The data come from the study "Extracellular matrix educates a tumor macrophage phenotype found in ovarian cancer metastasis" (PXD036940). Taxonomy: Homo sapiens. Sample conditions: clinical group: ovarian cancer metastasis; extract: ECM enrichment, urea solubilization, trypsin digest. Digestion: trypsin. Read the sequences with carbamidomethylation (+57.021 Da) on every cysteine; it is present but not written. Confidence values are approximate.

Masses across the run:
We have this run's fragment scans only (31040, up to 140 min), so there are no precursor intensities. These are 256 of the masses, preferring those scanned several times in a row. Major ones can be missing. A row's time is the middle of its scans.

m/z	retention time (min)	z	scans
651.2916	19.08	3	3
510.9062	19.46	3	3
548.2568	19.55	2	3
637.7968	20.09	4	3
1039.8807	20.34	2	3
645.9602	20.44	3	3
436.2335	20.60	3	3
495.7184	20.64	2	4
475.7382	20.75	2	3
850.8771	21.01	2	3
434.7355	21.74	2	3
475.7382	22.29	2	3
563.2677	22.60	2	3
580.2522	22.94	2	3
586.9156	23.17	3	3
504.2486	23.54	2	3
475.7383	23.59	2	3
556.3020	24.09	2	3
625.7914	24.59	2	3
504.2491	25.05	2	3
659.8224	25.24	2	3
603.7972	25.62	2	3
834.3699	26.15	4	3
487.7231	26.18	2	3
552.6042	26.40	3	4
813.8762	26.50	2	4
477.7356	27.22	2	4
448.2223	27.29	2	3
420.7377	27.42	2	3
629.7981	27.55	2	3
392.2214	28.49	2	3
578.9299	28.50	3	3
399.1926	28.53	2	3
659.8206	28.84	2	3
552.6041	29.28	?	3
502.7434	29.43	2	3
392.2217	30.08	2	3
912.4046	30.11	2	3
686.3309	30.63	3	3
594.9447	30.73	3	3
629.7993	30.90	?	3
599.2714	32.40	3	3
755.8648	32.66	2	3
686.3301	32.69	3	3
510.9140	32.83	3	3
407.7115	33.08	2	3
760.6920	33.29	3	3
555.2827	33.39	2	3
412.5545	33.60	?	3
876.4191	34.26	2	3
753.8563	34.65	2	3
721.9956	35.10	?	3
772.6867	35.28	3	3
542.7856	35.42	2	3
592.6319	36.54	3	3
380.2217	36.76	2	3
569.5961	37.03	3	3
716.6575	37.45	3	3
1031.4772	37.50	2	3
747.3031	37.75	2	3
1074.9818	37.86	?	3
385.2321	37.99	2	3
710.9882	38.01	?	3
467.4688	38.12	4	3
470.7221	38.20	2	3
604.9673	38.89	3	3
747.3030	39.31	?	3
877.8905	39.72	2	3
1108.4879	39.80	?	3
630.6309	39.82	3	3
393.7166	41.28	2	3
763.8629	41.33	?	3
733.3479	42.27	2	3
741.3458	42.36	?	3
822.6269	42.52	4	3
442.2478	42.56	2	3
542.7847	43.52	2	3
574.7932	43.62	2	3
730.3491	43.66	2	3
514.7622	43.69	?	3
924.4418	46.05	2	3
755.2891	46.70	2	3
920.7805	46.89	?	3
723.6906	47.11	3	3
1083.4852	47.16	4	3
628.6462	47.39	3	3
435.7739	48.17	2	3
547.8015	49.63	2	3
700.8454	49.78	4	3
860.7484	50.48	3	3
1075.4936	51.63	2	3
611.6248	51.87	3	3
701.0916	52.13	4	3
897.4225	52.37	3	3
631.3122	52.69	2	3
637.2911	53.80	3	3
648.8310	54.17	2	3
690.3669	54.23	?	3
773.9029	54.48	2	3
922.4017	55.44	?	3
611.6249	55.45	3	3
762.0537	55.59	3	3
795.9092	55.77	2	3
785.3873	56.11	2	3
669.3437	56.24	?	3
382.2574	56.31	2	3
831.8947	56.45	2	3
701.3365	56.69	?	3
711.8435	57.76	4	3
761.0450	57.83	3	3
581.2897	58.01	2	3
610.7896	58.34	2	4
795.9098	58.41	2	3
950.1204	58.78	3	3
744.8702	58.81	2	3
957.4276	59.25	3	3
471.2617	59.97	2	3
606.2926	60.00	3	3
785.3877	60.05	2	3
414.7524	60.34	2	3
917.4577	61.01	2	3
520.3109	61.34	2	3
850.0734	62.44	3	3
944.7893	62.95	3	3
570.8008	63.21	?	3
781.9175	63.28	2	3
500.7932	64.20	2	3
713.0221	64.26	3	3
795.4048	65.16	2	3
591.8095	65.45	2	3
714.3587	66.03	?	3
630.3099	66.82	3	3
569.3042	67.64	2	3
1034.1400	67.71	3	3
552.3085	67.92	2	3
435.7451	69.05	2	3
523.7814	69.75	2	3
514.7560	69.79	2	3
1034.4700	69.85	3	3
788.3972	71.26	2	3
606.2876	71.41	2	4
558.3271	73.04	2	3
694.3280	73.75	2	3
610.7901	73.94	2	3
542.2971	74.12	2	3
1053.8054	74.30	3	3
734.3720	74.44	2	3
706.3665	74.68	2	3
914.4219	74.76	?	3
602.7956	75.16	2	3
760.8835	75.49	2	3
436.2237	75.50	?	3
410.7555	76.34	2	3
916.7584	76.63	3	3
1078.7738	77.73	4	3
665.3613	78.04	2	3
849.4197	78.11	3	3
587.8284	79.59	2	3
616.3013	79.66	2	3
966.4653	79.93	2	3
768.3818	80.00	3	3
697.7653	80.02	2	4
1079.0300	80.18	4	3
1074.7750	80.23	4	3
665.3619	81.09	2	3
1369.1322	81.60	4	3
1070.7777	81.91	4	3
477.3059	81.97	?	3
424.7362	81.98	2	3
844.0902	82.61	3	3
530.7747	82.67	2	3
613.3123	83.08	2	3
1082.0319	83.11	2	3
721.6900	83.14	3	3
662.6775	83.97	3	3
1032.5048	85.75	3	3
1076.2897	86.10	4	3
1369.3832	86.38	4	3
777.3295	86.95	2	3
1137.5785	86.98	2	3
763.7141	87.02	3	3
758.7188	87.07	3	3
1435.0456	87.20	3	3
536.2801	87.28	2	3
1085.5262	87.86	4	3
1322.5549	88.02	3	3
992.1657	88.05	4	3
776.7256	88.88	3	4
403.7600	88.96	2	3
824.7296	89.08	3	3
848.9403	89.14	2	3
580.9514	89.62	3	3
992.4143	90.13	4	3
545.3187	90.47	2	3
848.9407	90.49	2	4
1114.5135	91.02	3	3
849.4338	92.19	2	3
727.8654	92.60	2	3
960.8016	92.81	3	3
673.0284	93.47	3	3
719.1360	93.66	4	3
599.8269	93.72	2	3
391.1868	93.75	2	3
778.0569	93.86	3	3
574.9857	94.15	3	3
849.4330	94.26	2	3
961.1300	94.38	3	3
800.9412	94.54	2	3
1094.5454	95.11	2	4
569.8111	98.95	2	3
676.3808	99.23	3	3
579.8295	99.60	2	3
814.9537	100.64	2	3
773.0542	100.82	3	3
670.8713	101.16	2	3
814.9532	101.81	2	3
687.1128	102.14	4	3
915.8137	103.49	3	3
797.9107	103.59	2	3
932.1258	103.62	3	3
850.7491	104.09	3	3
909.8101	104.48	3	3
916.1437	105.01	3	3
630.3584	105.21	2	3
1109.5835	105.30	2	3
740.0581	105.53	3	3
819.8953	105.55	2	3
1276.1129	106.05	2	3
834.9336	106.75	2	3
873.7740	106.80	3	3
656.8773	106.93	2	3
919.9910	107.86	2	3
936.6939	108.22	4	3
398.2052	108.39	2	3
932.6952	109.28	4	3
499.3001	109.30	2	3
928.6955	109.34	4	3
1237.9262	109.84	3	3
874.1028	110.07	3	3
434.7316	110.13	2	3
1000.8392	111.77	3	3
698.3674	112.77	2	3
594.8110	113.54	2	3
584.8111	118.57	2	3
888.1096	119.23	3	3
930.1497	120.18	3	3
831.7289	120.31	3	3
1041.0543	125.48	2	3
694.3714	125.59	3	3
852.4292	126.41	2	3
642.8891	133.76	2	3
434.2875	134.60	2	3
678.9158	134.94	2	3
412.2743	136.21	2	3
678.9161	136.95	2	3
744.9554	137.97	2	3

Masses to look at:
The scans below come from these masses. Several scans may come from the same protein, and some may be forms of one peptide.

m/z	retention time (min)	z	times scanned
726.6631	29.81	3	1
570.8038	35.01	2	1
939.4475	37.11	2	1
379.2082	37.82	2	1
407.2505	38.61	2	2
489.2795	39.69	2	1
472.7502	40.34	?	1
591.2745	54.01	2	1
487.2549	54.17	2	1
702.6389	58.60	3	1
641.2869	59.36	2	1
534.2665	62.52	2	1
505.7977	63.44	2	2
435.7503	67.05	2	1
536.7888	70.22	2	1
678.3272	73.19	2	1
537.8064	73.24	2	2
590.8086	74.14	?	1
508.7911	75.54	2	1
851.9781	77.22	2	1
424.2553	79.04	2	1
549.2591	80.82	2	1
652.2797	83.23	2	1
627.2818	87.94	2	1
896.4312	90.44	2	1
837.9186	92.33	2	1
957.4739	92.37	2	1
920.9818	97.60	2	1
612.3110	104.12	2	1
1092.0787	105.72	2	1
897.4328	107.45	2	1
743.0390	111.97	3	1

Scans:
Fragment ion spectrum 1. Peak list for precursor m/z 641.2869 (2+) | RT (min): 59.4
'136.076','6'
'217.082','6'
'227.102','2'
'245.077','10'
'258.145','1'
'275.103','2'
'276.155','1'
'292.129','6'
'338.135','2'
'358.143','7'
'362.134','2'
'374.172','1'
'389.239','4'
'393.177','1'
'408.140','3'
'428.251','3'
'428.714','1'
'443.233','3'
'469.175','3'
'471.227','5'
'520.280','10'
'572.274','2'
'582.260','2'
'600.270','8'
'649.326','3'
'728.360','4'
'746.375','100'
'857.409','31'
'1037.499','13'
Assignment: DEYQPEMLEK
ID confidence: near certain, 99%
Alternative assignments: none in contention
Protein: Collagen alpha-3(VI) chain (COL6A3, P12111)
Marked peaks: 276.155 y2, 389.239 y3, 520.280 y4, 649.326 y5, 746.375 y6, 1037.499 y8, 245.077 b2, 408.140 b3, 258.145 y2-H2O, 728.360 y6-H2O, 857.409 y7-NH3, 428.714 y7-H2O++, 217.082 a2, 227.102 internal PE, 292.129 internal YQ, 358.143 internal PEM, 374.172 internal EML, 471.227 internal PEML, 600.270 internal PEMLE, 136.076 imm(Y)

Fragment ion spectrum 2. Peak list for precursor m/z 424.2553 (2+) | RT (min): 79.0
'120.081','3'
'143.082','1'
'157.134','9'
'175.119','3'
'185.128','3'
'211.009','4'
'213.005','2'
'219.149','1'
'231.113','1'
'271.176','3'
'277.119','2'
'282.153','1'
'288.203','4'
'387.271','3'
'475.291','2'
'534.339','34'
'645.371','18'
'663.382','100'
Assignment: ALEFVLR
ID confidence: near certain, 99%
Alternative assignments: none in contention
Protein: Collagen alpha-3(VI) chain (COL6A3, P12111)
Marked peaks: 175.119 y1, 288.203 y2, 387.271 y3, 534.339 y4, 663.382 y5, 185.128 b2, 271.176 y2-NH3, 645.371 y5-H2O, 157.134 a2, 277.119 internal EF, 120.081 imm(F)

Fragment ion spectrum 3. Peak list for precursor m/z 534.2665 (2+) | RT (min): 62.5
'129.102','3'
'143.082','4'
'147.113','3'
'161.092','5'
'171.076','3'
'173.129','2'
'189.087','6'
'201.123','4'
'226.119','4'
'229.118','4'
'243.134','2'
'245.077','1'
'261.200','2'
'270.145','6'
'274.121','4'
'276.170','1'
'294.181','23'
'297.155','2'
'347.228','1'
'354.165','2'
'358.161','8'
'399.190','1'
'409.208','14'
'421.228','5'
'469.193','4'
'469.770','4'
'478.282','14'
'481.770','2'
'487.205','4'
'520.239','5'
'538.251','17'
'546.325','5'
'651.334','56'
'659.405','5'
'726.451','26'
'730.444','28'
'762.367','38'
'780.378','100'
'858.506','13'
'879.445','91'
Assignment: STVELEDFK
ID confidence: near certain, 99%
Alternative assignments: none in contention
Protein: Asporin (ASPN, Q9BXN1)
Marked peaks: 147.113 y1, 294.181 y2, 409.208 y3, 538.251 y4, 651.334 y5, 780.378 y6, 879.445 y7, 189.087 b2, 129.102 y1-H2O, 276.170 y2-H2O, 520.239 y4-H2O, 762.367 y6-H2O, 171.076 b2-H2O, 270.145 b3-H2O, 399.190 b4-H2O, 161.092 a2, 173.129 internal TV-CO, 201.123 internal TV, 229.118 internal VE, 243.134 internal EL, 245.077 internal ED, 358.161 internal LED, 487.205 internal ELED

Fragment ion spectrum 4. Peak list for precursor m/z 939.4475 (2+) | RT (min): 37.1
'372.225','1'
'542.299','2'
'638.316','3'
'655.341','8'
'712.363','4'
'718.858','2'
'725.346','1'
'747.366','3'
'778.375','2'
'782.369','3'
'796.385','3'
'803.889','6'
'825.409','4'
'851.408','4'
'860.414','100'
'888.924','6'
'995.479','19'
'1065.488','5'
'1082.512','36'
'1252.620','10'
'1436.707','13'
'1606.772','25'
Assignment: TGP[Oxidation]P[Oxidation]GPSGISGP[Oxidation]P[Oxidation]GP[Oxidation]P[Oxidation]GPAGK
ID confidence: likely, 75%
Alternative assignments: none in contention
Protein: Collagen alpha-2(I) chain (COL1A2, P08123), if the peptide is right
Marked peaks: 372.225 y4, 542.299 y6, 655.341 y7, 712.363 y8, 825.409 y9, 995.479 y11, 1082.512 y12, 1252.620 y14, 1436.707 y16, 718.858 y16++, 747.366 y17++, 1606.772 y18, 803.889 y18++, 860.414 y19++, 888.924 y20++, 796.385 b9, 638.316 y7-NH3, 1065.488 y12-NH3, 851.408 y19-H2O++, 778.375 b9-H2O

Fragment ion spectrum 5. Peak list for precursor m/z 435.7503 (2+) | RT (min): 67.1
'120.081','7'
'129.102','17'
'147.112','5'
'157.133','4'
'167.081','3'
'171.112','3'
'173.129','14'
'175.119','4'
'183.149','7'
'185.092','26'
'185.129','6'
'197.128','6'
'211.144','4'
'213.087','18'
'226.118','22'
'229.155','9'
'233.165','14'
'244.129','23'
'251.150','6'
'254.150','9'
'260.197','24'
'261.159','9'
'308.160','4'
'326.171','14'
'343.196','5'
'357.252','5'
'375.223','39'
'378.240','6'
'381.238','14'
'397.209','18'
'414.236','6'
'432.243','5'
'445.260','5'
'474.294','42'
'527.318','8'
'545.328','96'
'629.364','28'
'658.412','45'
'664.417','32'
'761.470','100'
Assignment: DPLAVDKI
ID confidence: near certain, 99%
Alternative assignments: none in contention
Protein: Protein S100-A10 (S100A10, P60903)
Marked peaks: 260.197 y2, 375.223 y3, 474.294 y4, 545.328 y5, 658.412 y6, 378.240 y7++, 213.087 b2, 326.171 b3, 397.209 b4, 527.318 y5-H2O, 308.160 b3-H2O, 185.092 a2, 157.133 internal LA-CO, 171.112 internal AV, 183.149 internal PL-CO, 185.129 internal LA, 211.144 internal PL, 244.129 internal DK, 343.196 internal VDK, 414.236 internal AVDK

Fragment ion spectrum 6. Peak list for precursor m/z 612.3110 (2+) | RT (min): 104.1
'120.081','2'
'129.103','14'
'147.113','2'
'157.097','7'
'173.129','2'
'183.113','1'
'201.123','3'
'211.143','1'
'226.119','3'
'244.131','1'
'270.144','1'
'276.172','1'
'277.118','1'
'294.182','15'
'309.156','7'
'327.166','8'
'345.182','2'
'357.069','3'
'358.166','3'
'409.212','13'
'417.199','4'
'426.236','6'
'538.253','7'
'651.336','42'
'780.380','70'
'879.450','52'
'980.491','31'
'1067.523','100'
Relative to scan 3, this peptide measures about 156.09 Da heavier. The peaks in common include that scan's y1, y2, y3, y4, y5, y6 and y7. Moved by the same mass: scan 3's b2 to 345.182 (b3 here).
Assignment: [Carbamyl]-ISTVELEDFK
ID confidence: very likely, 85%
Alternative assignments: none in contention
Protein: Asporin (ASPN, Q9BXN1)
Marked peaks: 147.113 y1, 294.182 y2, 409.212 y3, 538.253 y4, 651.336 y5, 780.380 y6, 879.450 y7, 980.491 y8, 1067.523 y9, 157.097 b1, 244.131 b2, 345.182 b3, 276.172 y2-H2O, 226.119 b2-H2O, 327.166 b3-H2O, 426.236 b4-H2O, 129.103 a1, 173.129 internal TV-CO, 183.113 internal TV-H2O, 201.123 internal TV, 417.199 internal STVE, 120.081 imm(F)

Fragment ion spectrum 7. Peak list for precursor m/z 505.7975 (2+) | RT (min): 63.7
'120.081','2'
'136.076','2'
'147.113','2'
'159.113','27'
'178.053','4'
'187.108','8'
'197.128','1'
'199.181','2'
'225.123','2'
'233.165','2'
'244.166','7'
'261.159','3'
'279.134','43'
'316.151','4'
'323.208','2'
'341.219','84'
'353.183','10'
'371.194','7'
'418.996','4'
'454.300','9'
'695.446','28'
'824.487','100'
Assignment: SVELQLPPK
ID confidence: near certain, 99%
Alternative assignments: none in contention
Protein: Amine oxidase [copper-containing] 3 (AOC3, Q16853) (or a close relative)
Marked peaks: 147.113 y1, 244.166 y2, 341.219 y3, 454.300 y4, 695.446 y6, 824.487 y7, 187.108 b2, 316.151 b3, 323.208 y3-H2O, 159.113 a2, 353.183 internal ELQ-H2O, 371.194 internal ELQ

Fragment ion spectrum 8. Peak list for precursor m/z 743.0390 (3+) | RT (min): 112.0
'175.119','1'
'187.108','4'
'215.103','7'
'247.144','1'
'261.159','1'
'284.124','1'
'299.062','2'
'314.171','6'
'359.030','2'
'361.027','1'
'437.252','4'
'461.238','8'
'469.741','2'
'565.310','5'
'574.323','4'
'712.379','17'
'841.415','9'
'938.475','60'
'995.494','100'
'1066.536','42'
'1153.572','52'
Assignment: DVVFLIDGSQSAGPEFQYVR
ID confidence: near certain, 99%
Alternative assignments: none in contention
Protein: Collagen alpha-3(VI) chain (COL6A3, P12111)
Marked peaks: 175.119 y1, 437.252 y3, 565.310 y4, 712.379 y5, 841.415 y6, 938.475 y7, 469.741 y7++, 995.494 y8, 1066.536 y9, 1153.572 y10, 215.103 b2, 314.171 b3, 461.238 b4, 574.323 b5, 187.108 a2, 247.144 internal VF, 261.159 internal FL, 284.124 internal GPE

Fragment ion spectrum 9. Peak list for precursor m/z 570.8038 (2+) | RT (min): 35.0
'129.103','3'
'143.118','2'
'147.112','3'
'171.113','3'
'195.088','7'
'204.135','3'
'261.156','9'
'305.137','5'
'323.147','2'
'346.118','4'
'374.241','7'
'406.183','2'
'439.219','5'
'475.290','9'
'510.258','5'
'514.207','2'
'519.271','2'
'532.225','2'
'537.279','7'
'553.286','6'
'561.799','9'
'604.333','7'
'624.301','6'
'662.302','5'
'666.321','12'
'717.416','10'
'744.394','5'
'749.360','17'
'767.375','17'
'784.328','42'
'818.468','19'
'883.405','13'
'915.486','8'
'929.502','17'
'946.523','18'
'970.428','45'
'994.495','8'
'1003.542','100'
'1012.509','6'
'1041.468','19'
Assignment: HGQTLETLGGK
ID confidence: near certain, 99%
Alternative assignments: none in contention
Protein: Transforming growth factor-beta-induced protein ig-h3 (TGFBI, Q15582)
Marked peaks: 147.112 y1, 204.135 y2, 261.156 y3, 374.241 y4, 475.290 y5, 604.333 y6, 717.416 y7, 818.468 y8, 946.523 y9, 1003.542 y10, 195.088 b2, 323.147 b3, 537.279 b5, 666.321 b6, 767.375 b7, 994.495 b10, 129.103 y1-H2O, 929.502 y9-NH3, 305.137 b3-H2O, 406.183 b4-H2O, 519.271 b5-H2O, 749.360 b7-H2O, 561.799 precursor-H2O++, 143.118 internal LG-CO, 171.113 internal LG

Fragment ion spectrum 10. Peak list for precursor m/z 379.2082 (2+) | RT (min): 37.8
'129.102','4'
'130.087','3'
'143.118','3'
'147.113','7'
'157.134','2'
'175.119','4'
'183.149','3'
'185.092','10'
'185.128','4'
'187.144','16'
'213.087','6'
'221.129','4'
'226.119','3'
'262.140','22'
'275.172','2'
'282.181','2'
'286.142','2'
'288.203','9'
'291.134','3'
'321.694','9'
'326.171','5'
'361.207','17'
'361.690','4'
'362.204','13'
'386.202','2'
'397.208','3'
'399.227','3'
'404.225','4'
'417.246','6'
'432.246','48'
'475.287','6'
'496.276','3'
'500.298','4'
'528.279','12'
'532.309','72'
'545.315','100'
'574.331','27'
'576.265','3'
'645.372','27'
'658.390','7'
Relative to scan 5, this peptide measures about 113.08 Da lighter. The peaks in common include that scan's b2, b3 and b4. Moved by the same mass, divided by the ion's charge: that scan's y2 to 147.113 (y1 here), y3 to 262.140 (y2 here), y4 to 361.207 (y3 here), y5 to 432.246 (y4 here), y7++ to 321.694 (y6++ here).
Assignment: DPLAVDK
ID confidence: near certain, 98%
Alternative assignments: none in contention
Protein: Protein S100-A10 (S100A10, P60903)
Marked peaks: 147.113 y1, 262.140 y2, 361.207 y3, 432.246 y4, 321.694 y6++, 213.087 b2, 326.171 b3, 397.208 b4, 496.276 b5, 129.102 y1-H2O, 130.087 y1-NH3, 185.092 a2, 282.181 internal PLA, 286.142 internal AVD, 399.227 internal LAVD

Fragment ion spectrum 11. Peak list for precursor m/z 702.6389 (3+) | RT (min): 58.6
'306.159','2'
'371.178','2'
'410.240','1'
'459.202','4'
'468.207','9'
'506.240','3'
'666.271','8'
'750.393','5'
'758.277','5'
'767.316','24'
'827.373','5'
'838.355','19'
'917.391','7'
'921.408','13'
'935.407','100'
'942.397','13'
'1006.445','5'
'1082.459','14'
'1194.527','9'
Assignment: ALGPAGCEADASAPATCAEMR
ID confidence: near certain, 99%
Alternative assignments: none in contention
Protein: Agrin (AGRN, O00468)
Marked peaks: 306.159 y2, 506.240 y4, 666.271 y5, 767.316 y6, 838.355 y7, 935.407 y8, 468.207 y8++, 1006.445 y9, 410.240 b5, 827.373 b9, 942.397 b10, 917.391 y8-H2O, 459.202 y8-H2O++, 1082.459 b12-H2O

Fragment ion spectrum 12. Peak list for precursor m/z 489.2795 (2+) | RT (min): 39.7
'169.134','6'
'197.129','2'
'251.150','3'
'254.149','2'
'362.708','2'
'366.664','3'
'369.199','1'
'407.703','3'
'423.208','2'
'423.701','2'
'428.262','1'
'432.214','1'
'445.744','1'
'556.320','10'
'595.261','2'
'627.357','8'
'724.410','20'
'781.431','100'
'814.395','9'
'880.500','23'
Assignment: PVGPAGAVGPR
ID confidence: near certain, 99%
Alternative assignments: none in contention
Protein: Collagen alpha-2(I) chain (COL1A2, P08123)
Marked peaks: 428.262 y4, 556.320 y6, 627.357 y7, 724.410 y8, 362.708 y8++, 781.431 y9, 880.500 y10, 197.129 b2, 254.149 b3, 169.134 a2

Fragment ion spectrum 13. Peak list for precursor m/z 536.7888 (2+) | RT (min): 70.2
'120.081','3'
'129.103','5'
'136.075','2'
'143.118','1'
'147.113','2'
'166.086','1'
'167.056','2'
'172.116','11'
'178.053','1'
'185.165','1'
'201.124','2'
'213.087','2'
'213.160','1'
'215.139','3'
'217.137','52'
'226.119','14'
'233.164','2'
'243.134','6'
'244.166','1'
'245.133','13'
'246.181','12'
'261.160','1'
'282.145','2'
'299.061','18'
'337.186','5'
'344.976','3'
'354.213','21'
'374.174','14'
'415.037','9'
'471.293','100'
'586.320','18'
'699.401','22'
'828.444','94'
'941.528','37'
Assignment: MLEIDPQKV
ID confidence: near certain, 99%
Alternative assignments: none in contention
Protein: Acetyl-CoA acetyltransferase, mitochondrial (ACAT1, P24752)
Marked peaks: 246.181 y2, 471.293 y4, 586.320 y5, 699.401 y6, 828.444 y7, 941.528 y8, 245.133 b2, 374.174 b3, 217.137 a2, 213.087 internal DP, 215.139 internal LE-CO, 226.119 internal PQ, 243.134 internal LE, 354.213 internal PQK

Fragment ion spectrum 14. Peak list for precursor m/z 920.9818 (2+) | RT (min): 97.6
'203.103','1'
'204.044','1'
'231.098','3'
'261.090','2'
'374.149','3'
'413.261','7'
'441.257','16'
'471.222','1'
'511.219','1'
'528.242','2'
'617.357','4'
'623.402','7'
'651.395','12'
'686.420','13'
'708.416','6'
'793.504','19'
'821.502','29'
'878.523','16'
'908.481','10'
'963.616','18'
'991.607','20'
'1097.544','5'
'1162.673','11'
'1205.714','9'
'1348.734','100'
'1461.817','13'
Assignment: RGGAVPIGIGIGNADITEM
ID confidence: near certain, 99%
Alternative assignments: none in contention
Protein: Collagen alpha-3(VI) chain (COL6A3, P12111)
Marked peaks: 441.257 b5, 651.395 b7, 708.416 b8, 821.502 b9, 878.523 b10, 991.607 b11, 1162.673 b13, 617.357 b14++, 1348.734 b15, 1461.817 b16, 261.090 y2-H2O, 413.261 a5, 623.402 a7, 793.504 a9, 963.616 a11, 203.103 internal TE-CO, 231.098 internal TE

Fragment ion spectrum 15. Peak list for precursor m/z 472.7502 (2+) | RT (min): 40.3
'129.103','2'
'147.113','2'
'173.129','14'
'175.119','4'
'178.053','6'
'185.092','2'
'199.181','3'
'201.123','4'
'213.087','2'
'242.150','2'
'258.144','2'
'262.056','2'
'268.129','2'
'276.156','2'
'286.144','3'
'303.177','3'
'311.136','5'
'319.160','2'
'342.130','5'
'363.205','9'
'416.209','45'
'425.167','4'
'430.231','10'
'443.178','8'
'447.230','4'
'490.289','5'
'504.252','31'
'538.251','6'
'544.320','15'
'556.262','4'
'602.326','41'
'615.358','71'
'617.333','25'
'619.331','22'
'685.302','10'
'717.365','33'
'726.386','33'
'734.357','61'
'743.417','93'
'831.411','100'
Assignment: IPDETLEK
ID confidence: near certain, 99%
Alternative assignments: none in contention
Protein: Complex I assembly factor ACAD9, mitochondrial (ACAD9, Q9H845)
Marked peaks: 147.113 y1, 276.156 y2, 490.289 y4, 619.331 y5, 734.357 y6, 831.411 y7, 416.209 y7++, 556.262 b5, 129.103 y1-H2O, 258.144 y2-H2O, 538.251 b5-H2O, 342.130 internal PDE, 443.178 internal PDET, 685.302 internal PDETLE

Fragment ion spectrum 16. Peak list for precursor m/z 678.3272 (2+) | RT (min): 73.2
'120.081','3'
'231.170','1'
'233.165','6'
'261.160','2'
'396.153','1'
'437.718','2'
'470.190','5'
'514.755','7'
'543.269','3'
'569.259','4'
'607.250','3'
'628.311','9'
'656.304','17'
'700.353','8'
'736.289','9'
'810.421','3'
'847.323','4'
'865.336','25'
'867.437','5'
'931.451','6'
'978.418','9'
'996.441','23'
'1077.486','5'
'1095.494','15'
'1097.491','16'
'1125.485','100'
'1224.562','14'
Assignment: FLEEHPGGEEVL
ID confidence: very likely, 85%
Alternative assignments: none in contention
Protein: Cytochrome b5 (CYB5A, P00167)
Marked peaks: 231.170 y2, 700.353 y7, 1095.494 y10, 261.160 b2, 656.304 b5, 996.441 b9, 1125.485 b10, 1224.562 b11, 1077.486 y10-H2O, 233.165 a2, 628.311 a5, 1097.491 a10, 396.153 internal EEH, 470.190 internal PGGEE, 569.259 internal PGGEEV, 120.081 imm(F)

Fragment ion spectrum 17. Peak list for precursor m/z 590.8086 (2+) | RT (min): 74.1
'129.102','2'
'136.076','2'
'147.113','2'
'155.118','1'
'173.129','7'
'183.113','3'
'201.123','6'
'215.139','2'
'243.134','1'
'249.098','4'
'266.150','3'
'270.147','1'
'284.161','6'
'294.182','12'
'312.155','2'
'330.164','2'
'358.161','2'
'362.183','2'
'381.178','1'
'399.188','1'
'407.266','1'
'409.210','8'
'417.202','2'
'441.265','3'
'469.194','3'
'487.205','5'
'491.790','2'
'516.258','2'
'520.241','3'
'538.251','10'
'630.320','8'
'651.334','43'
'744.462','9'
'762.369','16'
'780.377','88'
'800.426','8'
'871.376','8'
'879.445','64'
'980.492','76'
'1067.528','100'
Against scan 6, this peptide measures about 43.00 Da lighter. The peaks in common include that scan's y2, y3, y4, y5, y6, y7, y8 and y9. Moved by the same mass: scan 6's b2 to 201.123.
Assignment: ISTVELEDFK
ID confidence: near certain, 99%
Alternative assignments: none in contention
Protein: Asporin (ASPN, Q9BXN1)
Marked peaks: 147.113 y1, 294.182 y2, 409.210 y3, 538.251 y4, 651.334 y5, 780.377 y6, 879.445 y7, 980.492 y8, 1067.528 y9, 201.123 b2, 129.102 y1-H2O, 520.241 y4-H2O, 762.369 y6-H2O, 183.113 b2-H2O, 284.161 b3-H2O, 173.129 a2, 215.139 internal EL-CO, 243.134 internal EL, 312.155 internal TVE-H2O, 330.164 internal TVE, 358.161 internal LED, 487.205 internal ELED

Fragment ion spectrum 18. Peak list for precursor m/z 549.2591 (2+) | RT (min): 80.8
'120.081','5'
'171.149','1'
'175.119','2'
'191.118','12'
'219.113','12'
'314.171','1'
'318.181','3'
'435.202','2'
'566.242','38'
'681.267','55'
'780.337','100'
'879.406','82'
Assignment: AFVVDMMER
ID confidence: near certain, 99%
Alternative assignments: none in contention
Protein: von Willebrand factor (VWF, P04275)
Marked peaks: 175.119 y1, 435.202 y3, 566.242 y4, 681.267 y5, 780.337 y6, 879.406 y7, 219.113 b2, 318.181 b3, 191.118 a2, 314.171 internal VVD, 120.081 imm(F)

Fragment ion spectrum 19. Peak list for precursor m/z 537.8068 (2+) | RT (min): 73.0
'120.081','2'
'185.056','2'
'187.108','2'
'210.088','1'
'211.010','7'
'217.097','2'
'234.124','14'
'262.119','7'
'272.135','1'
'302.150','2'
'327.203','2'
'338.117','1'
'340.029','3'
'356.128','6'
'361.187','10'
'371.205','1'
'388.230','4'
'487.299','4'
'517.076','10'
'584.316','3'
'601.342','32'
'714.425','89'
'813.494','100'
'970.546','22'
Assignment: NFVINVVNR
ID confidence: near certain, 99%
Alternative assignments: none in contention
Protein: Collagen alpha-2(VI) chain (COL6A2, P12110)
Marked peaks: 388.230 y3, 487.299 y4, 601.342 y5, 714.425 y6, 813.494 y7, 262.119 b2, 361.187 b3, 272.135 y2-NH3, 371.205 y3-NH3, 584.316 y5-NH3, 234.124 a2, 327.203 internal VIN, 120.081 imm(F)

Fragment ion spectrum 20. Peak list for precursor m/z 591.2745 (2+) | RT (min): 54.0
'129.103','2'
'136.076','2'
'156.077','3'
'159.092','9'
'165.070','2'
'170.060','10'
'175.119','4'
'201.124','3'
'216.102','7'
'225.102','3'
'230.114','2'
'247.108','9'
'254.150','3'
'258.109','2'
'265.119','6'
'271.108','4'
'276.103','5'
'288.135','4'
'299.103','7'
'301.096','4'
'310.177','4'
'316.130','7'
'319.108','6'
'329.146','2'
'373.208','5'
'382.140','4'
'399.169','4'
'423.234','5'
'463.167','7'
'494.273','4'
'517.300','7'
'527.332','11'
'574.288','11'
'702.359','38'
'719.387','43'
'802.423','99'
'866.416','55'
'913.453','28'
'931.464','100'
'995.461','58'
Assignment: WEM[Oxidation]QPATFR
ID confidence: near certain, 99%
Alternative assignments: none in contention
Protein: Asporin (ASPN, Q9BXN1)
Marked peaks: 175.119 y1, 423.234 y3, 494.273 y4, 719.387 y6, 866.416 y7, 995.461 y8, 316.130 b2, 463.167 b3, 702.359 y6-NH3, 802.423 y7-CH4SO, 931.464 y8-CH4SO, 399.169 b3-CH4SO, 288.135 a2, 276.103 internal M[Oxidation]Q, 159.092 imm(W)

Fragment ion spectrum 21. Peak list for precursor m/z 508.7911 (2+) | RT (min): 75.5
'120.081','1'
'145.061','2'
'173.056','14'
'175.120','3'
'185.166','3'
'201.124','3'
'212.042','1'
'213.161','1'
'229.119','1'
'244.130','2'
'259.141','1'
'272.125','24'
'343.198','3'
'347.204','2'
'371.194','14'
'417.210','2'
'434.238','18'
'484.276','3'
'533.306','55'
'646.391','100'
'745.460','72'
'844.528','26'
Assignment: [Carbamyl]-EVVIVSATR
ID confidence: very likely, 90%
Alternative assignments: none in contention
Protein: Acetyl-CoA acetyltransferase, mitochondrial (ACAT1, P24752)
Marked peaks: 175.120 y1, 347.204 y3, 434.238 y4, 533.306 y5, 646.391 y6, 745.460 y7, 844.528 y8, 173.056 b1, 272.125 b2, 371.194 b3, 484.276 b4, 259.141 y2-NH3, 417.210 y4-NH3, 145.061 a1, 244.130 a2, 343.198 a3, 185.166 internal VI-CO, 213.161 internal VI

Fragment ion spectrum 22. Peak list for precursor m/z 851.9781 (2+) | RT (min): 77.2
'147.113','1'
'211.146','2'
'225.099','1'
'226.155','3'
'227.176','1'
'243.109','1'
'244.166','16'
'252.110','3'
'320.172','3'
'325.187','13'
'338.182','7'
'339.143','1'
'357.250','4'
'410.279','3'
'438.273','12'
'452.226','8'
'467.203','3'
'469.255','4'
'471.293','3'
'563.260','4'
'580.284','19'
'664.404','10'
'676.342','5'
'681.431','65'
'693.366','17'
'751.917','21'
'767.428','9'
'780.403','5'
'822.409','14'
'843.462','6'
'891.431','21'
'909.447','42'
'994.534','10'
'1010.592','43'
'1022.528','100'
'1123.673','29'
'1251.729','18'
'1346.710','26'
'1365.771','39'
Assignment: LSHNQLSEIPLNLPK
ID confidence: near certain, 99%
Alternative assignments: none in contention
Protein: Asporin (ASPN, Q9BXN1)
Marked peaks: 147.113 y1, 244.166 y2, 357.250 y3, 471.293 y4, 681.431 y6, 1010.592 y9, 1123.673 y10, 1251.729 y11, 1365.771 y12, 751.917 y13++, 338.182 b3, 452.226 b4, 580.284 b5, 693.366 b6, 780.403 b7, 909.447 b8, 1022.528 b9, 1346.710 b12, 226.155 y2-H2O, 664.404 y6-NH3, 320.172 b3-H2O, 563.260 b5-NH3, 676.342 b6-NH3, 891.431 b8-H2O, 994.534 a9, 843.462 precursor-NH3++, 211.146 internal IP, 225.099 internal SH, 243.109 internal NQ, 252.110 internal HN, 325.187 internal PLN, 339.143 internal SHN, 438.273 internal IPLN, 467.203 internal SHNQ

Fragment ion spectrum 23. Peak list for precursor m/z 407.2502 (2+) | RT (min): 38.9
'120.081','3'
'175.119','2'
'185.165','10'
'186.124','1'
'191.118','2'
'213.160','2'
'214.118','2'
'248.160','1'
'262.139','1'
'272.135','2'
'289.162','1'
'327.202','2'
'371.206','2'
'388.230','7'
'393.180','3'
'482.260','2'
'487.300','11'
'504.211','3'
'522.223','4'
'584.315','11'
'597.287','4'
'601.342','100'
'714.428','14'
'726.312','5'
Against scan 19, the neutral mass is about 261.11 Da lighter. Recurring here: scan 19's y3, y4, y5 and y6.
Assignment: VINVVNR
ID confidence: near certain, 99%
Alternative assignments: none in contention
Protein: Collagen alpha-2(VI) chain (COL6A2, P12110)
Marked peaks: 175.119 y1, 289.162 y2, 388.230 y3, 487.300 y4, 601.342 y5, 714.428 y6, 213.160 b2, 327.202 b3, 272.135 y2-NH3, 371.206 y3-NH3, 584.315 y5-NH3, 185.165 a2, 186.124 internal NV-CO, 214.118 internal NV

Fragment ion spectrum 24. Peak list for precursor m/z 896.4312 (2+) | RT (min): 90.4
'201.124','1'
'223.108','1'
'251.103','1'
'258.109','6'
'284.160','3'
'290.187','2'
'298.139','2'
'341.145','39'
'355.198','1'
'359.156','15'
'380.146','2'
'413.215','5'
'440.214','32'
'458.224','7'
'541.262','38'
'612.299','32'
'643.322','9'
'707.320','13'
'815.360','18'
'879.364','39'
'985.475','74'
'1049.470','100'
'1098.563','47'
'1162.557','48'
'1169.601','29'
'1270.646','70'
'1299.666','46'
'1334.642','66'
Assignment: [Carbamyl]-DVTVTAIGIGDM[Oxidation]FHEK
ID confidence: likely, 80%
Alternative assignments: none in contention
Protein: Collagen alpha-2(VI) chain (COL6A2, P12110), if the peptide is right
Marked peaks: 413.215 y3, 707.320 y5, 879.364 y7, 1049.470 y9, 1162.557 y10, 1334.642 y12, 258.109 b2, 359.156 b3, 458.224 b4, 643.322 y5-CH4SO, 985.475 y9-CH4SO, 1098.563 y10-CH4SO, 1169.601 y11-CH4SO, 1270.646 y12-CH4SO, 341.145 b3-H2O, 440.214 b4-H2O, 541.262 b5-H2O, 612.299 b6-H2O, 201.124 internal VT

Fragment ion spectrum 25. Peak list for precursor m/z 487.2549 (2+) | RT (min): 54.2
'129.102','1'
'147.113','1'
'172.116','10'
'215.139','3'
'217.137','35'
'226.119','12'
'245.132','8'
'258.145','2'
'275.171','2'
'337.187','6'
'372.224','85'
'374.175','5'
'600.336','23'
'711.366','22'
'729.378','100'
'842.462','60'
Against scan 13, the neutral mass is about 99.07 Da lighter. The peaks in common include scan 13's b2 and b3. Moved by the same mass: that scan's y2 to 147.113 (y1 here), y4 to 372.224 (y3 here), y6 to 600.336 (y5 here), y7 to 729.378 (y6 here), y8 to 842.462 (y7 here).
Assignment: MLEIDPQK
ID confidence: near certain, 99%
Alternative assignments: none in contention
Protein: Acetyl-CoA acetyltransferase, mitochondrial (ACAT1, P24752)
Marked peaks: 147.113 y1, 275.171 y2, 372.224 y3, 600.336 y5, 729.378 y6, 842.462 y7, 245.132 b2, 374.175 b3, 129.102 y1-H2O, 258.145 y2-NH3, 711.366 y6-H2O, 217.137 a2, 226.119 internal PQ

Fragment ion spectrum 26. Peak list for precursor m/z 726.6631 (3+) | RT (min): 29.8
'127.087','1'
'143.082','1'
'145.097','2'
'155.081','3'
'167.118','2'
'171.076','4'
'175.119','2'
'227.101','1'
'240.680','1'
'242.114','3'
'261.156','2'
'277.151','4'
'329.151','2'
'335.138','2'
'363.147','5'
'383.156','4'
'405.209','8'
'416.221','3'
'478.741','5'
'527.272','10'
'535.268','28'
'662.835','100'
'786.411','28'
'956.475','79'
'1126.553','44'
Assignment: GAP[Oxidation]GPDGNNGAQGP[Oxidation]P[Oxidation]GP[Oxidation]QGVQGGK
ID confidence: long shot, 35%
Alternative assignments: none in contention
Protein: Collagen alpha-2(I) chain (COL1A2, P08123), if the peptide is right
Marked peaks: 261.156 y3, 786.411 y8, 956.475 y10, 478.741 y10++, 535.268 y11++, 1126.553 y12, 242.114 b3, 127.087 internal GP-CO, 143.082 internal P[Oxidation]G-CO, 155.081 internal GP, 171.076 internal P[Oxidation]G, 227.101 internal P[Oxidation]P[Oxidation], 383.156 internal P[Oxidation]GPD

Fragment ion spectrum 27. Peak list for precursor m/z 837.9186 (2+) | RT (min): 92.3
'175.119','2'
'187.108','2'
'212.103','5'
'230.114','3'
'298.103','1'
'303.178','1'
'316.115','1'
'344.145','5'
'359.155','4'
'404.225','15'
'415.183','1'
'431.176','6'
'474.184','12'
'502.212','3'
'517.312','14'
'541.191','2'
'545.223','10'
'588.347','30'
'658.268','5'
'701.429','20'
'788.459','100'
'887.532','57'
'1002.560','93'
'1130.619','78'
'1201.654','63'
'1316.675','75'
Assignment: [Carbamyl]-SVEDAQDVSLALTQR
ID confidence: very likely, 90%
Alternative assignments: none in contention
Protein: Collagen alpha-3(VI) chain (COL6A3, P12111)
Marked peaks: 175.119 y1, 303.178 y2, 404.225 y3, 517.312 y4, 588.347 y5, 701.429 y6, 788.459 y7, 887.532 y8, 1002.560 y9, 1130.619 y10, 1201.654 y11, 1316.675 y12, 230.114 b2, 359.155 b3, 474.184 b4, 545.223 b5, 212.103 b2-H2O, 187.108 internal VS, 298.103 internal EDA-H2O, 316.115 internal EDA, 344.145 internal VED, 415.183 internal VEDA

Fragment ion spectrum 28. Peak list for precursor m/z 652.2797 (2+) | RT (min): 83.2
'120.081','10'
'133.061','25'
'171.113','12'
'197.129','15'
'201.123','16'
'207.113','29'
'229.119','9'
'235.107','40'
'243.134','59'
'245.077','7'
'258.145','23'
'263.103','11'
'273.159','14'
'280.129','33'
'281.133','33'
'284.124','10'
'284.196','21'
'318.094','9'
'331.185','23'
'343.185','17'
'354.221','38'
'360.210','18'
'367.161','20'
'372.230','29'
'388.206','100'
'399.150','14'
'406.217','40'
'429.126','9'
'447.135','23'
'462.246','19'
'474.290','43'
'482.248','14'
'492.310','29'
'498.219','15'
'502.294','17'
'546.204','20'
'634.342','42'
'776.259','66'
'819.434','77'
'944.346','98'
Assignment: SDDEVDDPAVEL
ID confidence: very likely, 85%
Alternative assignments: none in contention
Protein: Collagen alpha-3(VI) chain (COL6A3, P12111)
Marked peaks: 360.210 y3, 318.094 b3, 447.135 b4, 546.204 b5, 776.259 b7, 944.346 b9, 243.134 y2-H2O, 429.126 b4-H2O, 284.124 internal DPA, 399.150 internal DDPA

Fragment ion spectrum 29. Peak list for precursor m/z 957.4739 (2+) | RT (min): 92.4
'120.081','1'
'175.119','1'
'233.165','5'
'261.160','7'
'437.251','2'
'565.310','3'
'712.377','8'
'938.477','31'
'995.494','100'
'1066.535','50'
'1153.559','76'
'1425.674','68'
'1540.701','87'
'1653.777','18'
Relative to scan 8, this peptide measures about 313.16 Da lighter. The peaks in common include that scan's y1, y3, y4, y5, y7, y8, y9 and y10. Moved by the same mass: that scan's b5 to 261.160 (b2 here).
Assignment: FLIDGSQSAGPEFQYVR
ID confidence: near certain, 99%
Alternative assignments: none in contention
Protein: Collagen alpha-3(VI) chain (COL6A3, P12111)
Marked peaks: 175.119 y1, 437.251 y3, 565.310 y4, 712.377 y5, 938.477 y7, 995.494 y8, 1066.535 y9, 1153.559 y10, 1425.674 y13, 1540.701 y14, 1653.777 y15, 261.160 b2, 233.165 a2, 120.081 imm(F)

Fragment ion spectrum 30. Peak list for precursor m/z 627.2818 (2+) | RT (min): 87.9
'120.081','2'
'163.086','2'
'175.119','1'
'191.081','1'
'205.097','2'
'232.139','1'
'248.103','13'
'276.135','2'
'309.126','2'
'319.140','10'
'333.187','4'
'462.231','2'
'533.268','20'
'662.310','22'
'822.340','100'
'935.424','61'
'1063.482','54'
Assignment: [Carbamyl]-FGALCEAETGR
ID confidence: very likely, 85%
Alternative assignments: none in contention
Protein: Agrin (AGRN, O00468)
Marked peaks: 175.119 y1, 232.139 y2, 333.187 y3, 462.231 y4, 533.268 y5, 662.310 y6, 822.340 y7, 935.424 y8, 1063.482 y10, 191.081 b1, 248.103 b2, 319.140 b3, 163.086 a1, 120.081 imm(F)

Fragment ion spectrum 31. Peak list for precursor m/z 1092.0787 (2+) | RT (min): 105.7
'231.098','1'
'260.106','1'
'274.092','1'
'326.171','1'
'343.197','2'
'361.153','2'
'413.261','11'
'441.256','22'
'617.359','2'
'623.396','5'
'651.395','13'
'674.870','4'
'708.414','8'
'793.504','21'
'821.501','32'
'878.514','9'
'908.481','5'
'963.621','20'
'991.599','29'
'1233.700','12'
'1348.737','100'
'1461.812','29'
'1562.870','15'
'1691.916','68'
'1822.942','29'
Against scan 14, this peptide measures about 342.19 Da heavier. Recurring here: scan 14's b7, b8, b9, b10, b11, b14++, b15 and b16.
Assignment: RGGAVPIGIGIGNADITEMQTI
ID confidence: near certain, 99%
Alternative assignments: none in contention
Protein: Collagen alpha-3(VI) chain (COL6A3, P12111)
Marked peaks: 441.256 b5, 651.395 b7, 708.414 b8, 821.501 b9, 878.514 b10, 991.599 b11, 1233.700 b14, 617.359 b14++, 1348.737 b15, 674.870 b15++, 1461.812 b16, 1562.870 b17, 1691.916 b18, 1822.942 b19, 343.197 y3-H2O, 413.261 a5, 623.396 a7, 793.504 a9, 231.098 internal TE, 260.106 internal MQ, 361.153 internal MQT

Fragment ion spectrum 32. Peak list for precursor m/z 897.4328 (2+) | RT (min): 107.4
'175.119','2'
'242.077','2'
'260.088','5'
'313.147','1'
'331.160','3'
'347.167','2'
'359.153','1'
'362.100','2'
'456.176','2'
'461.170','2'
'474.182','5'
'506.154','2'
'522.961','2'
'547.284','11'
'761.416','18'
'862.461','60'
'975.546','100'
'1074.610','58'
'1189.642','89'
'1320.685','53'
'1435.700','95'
Assignment: GSDVDMDVLTTLSLGDR
ID confidence: near certain, 99%
Alternative assignments: none in contention
Protein: Collagen alpha-2(VI) chain (COL6A2, P12110)
Marked peaks: 175.119 y1, 347.167 y3, 547.284 y5, 761.416 y7, 862.461 y8, 975.546 y9, 1074.610 y10, 1189.642 y11, 1320.685 y12, 1435.700 y13, 260.088 b3, 359.153 b4, 474.182 b5, 242.077 b3-H2O, 456.176 b5-H2O, 331.160 a4, 362.100 internal DMD, 461.170 internal DVDM

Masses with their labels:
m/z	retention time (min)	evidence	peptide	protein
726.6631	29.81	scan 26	GAP[Oxidation]GPDGNNGAQGP[Oxidation]P[Oxidation]GP[Oxidation]QGVQGGK (only a guess)	COL1A2, if the peptide is right
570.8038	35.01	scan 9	HGQTLETLGGK	TGFBI
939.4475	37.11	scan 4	TGP[Oxidation]P[Oxidation]GPSGISGP[Oxidation]P[Oxidation]GP[Oxidation]P[Oxidation]GPAGK (uncertain)	COL1A2, if the peptide is right
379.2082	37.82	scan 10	DPLAVDK	S100A10
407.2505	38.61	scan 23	VINVVNR	COL6A2
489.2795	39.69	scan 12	PVGPAGAVGPR	COL1A2
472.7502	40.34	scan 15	IPDETLEK	ACAD9
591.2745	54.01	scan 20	WEM[Oxidation]QPATFR	ASPN
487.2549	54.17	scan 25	MLEIDPQK	ACAT1
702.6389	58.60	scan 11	ALGPAGCEADASAPATCAEMR	AGRN
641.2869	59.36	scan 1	DEYQPEMLEK	COL6A3
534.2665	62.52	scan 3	STVELEDFK	ASPN
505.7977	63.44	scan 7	SVELQLPPK	AOC3 (or a close relative)
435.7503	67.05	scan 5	DPLAVDKI	S100A10
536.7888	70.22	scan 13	MLEIDPQKV	ACAT1
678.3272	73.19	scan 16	FLEEHPGGEEVL	CYB5A
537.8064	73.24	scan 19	NFVINVVNR	COL6A2
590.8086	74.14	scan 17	ISTVELEDFK	ASPN
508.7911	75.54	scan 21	[Carbamyl]-EVVIVSATR	ACAT1
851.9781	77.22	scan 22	LSHNQLSEIPLNLPK	ASPN
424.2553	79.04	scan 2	ALEFVLR	COL6A3
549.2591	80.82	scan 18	AFVVDMMER	VWF
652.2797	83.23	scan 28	SDDEVDDPAVEL	COL6A3
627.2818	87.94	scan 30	[Carbamyl]-FGALCEAETGR	AGRN
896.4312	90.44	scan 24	[Carbamyl]-DVTVTAIGIGDM[Oxidation]FHEK (uncertain)	COL6A2, if the peptide is right
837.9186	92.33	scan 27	[Carbamyl]-SVEDAQDVSLALTQR	COL6A3
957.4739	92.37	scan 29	FLIDGSQSAGPEFQYVR	COL6A3
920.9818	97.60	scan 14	RGGAVPIGIGIGNADITEM	COL6A3
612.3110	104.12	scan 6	[Carbamyl]-ISTVELEDFK	ASPN
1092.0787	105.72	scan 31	RGGAVPIGIGIGNADITEMQTI	COL6A3
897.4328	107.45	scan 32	GSDVDMDVLTTLSLGDR	COL6A2
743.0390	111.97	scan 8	DVVFLIDGSQSAGPEFQYVR	COL6A3

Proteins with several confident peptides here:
- Scans 1, 2, 8, 14, 27, 28, 29 and 31: 8 peptides of Collagen alpha-3(VI) chain (COL6A3, P12111). These scans cover residues 1111-1117, 1157-1178, 1233-1252, 1348-1359, 1755-1769 and 1904-1913 of its 3177 residues.
- Scans 3, 6, 17, 20 and 22: 4 peptides of Asporin (ASPN, Q9BXN1). These scans cover residues 157-171, 253-262 and 357-365 of its 380 residues.
- Scans 5 and 10: 2 peptides of Protein S100-A10 (S100A10, P60903). These scans cover residues 48-55 of its 97 residues.
- Scans 11 and 30: 2 peptides of Agrin (AGRN, O00468). These scans cover residues 542-552 and 885-905 of its 2068 residues.
- Scans 13, 21 and 25: 3 peptides of Acetyl-CoA acetyltransferase, mitochondrial (ACAT1, P24752). These scans cover residues 41-49 and 366-374 of its 427 residues.
- Scans 19, 23 and 32: 3 peptides of Collagen alpha-2(VI) chain (COL6A2, P12110). These scans cover residues 636-644 and 977-993 of its 1019 residues. Scan 24 may belong here too.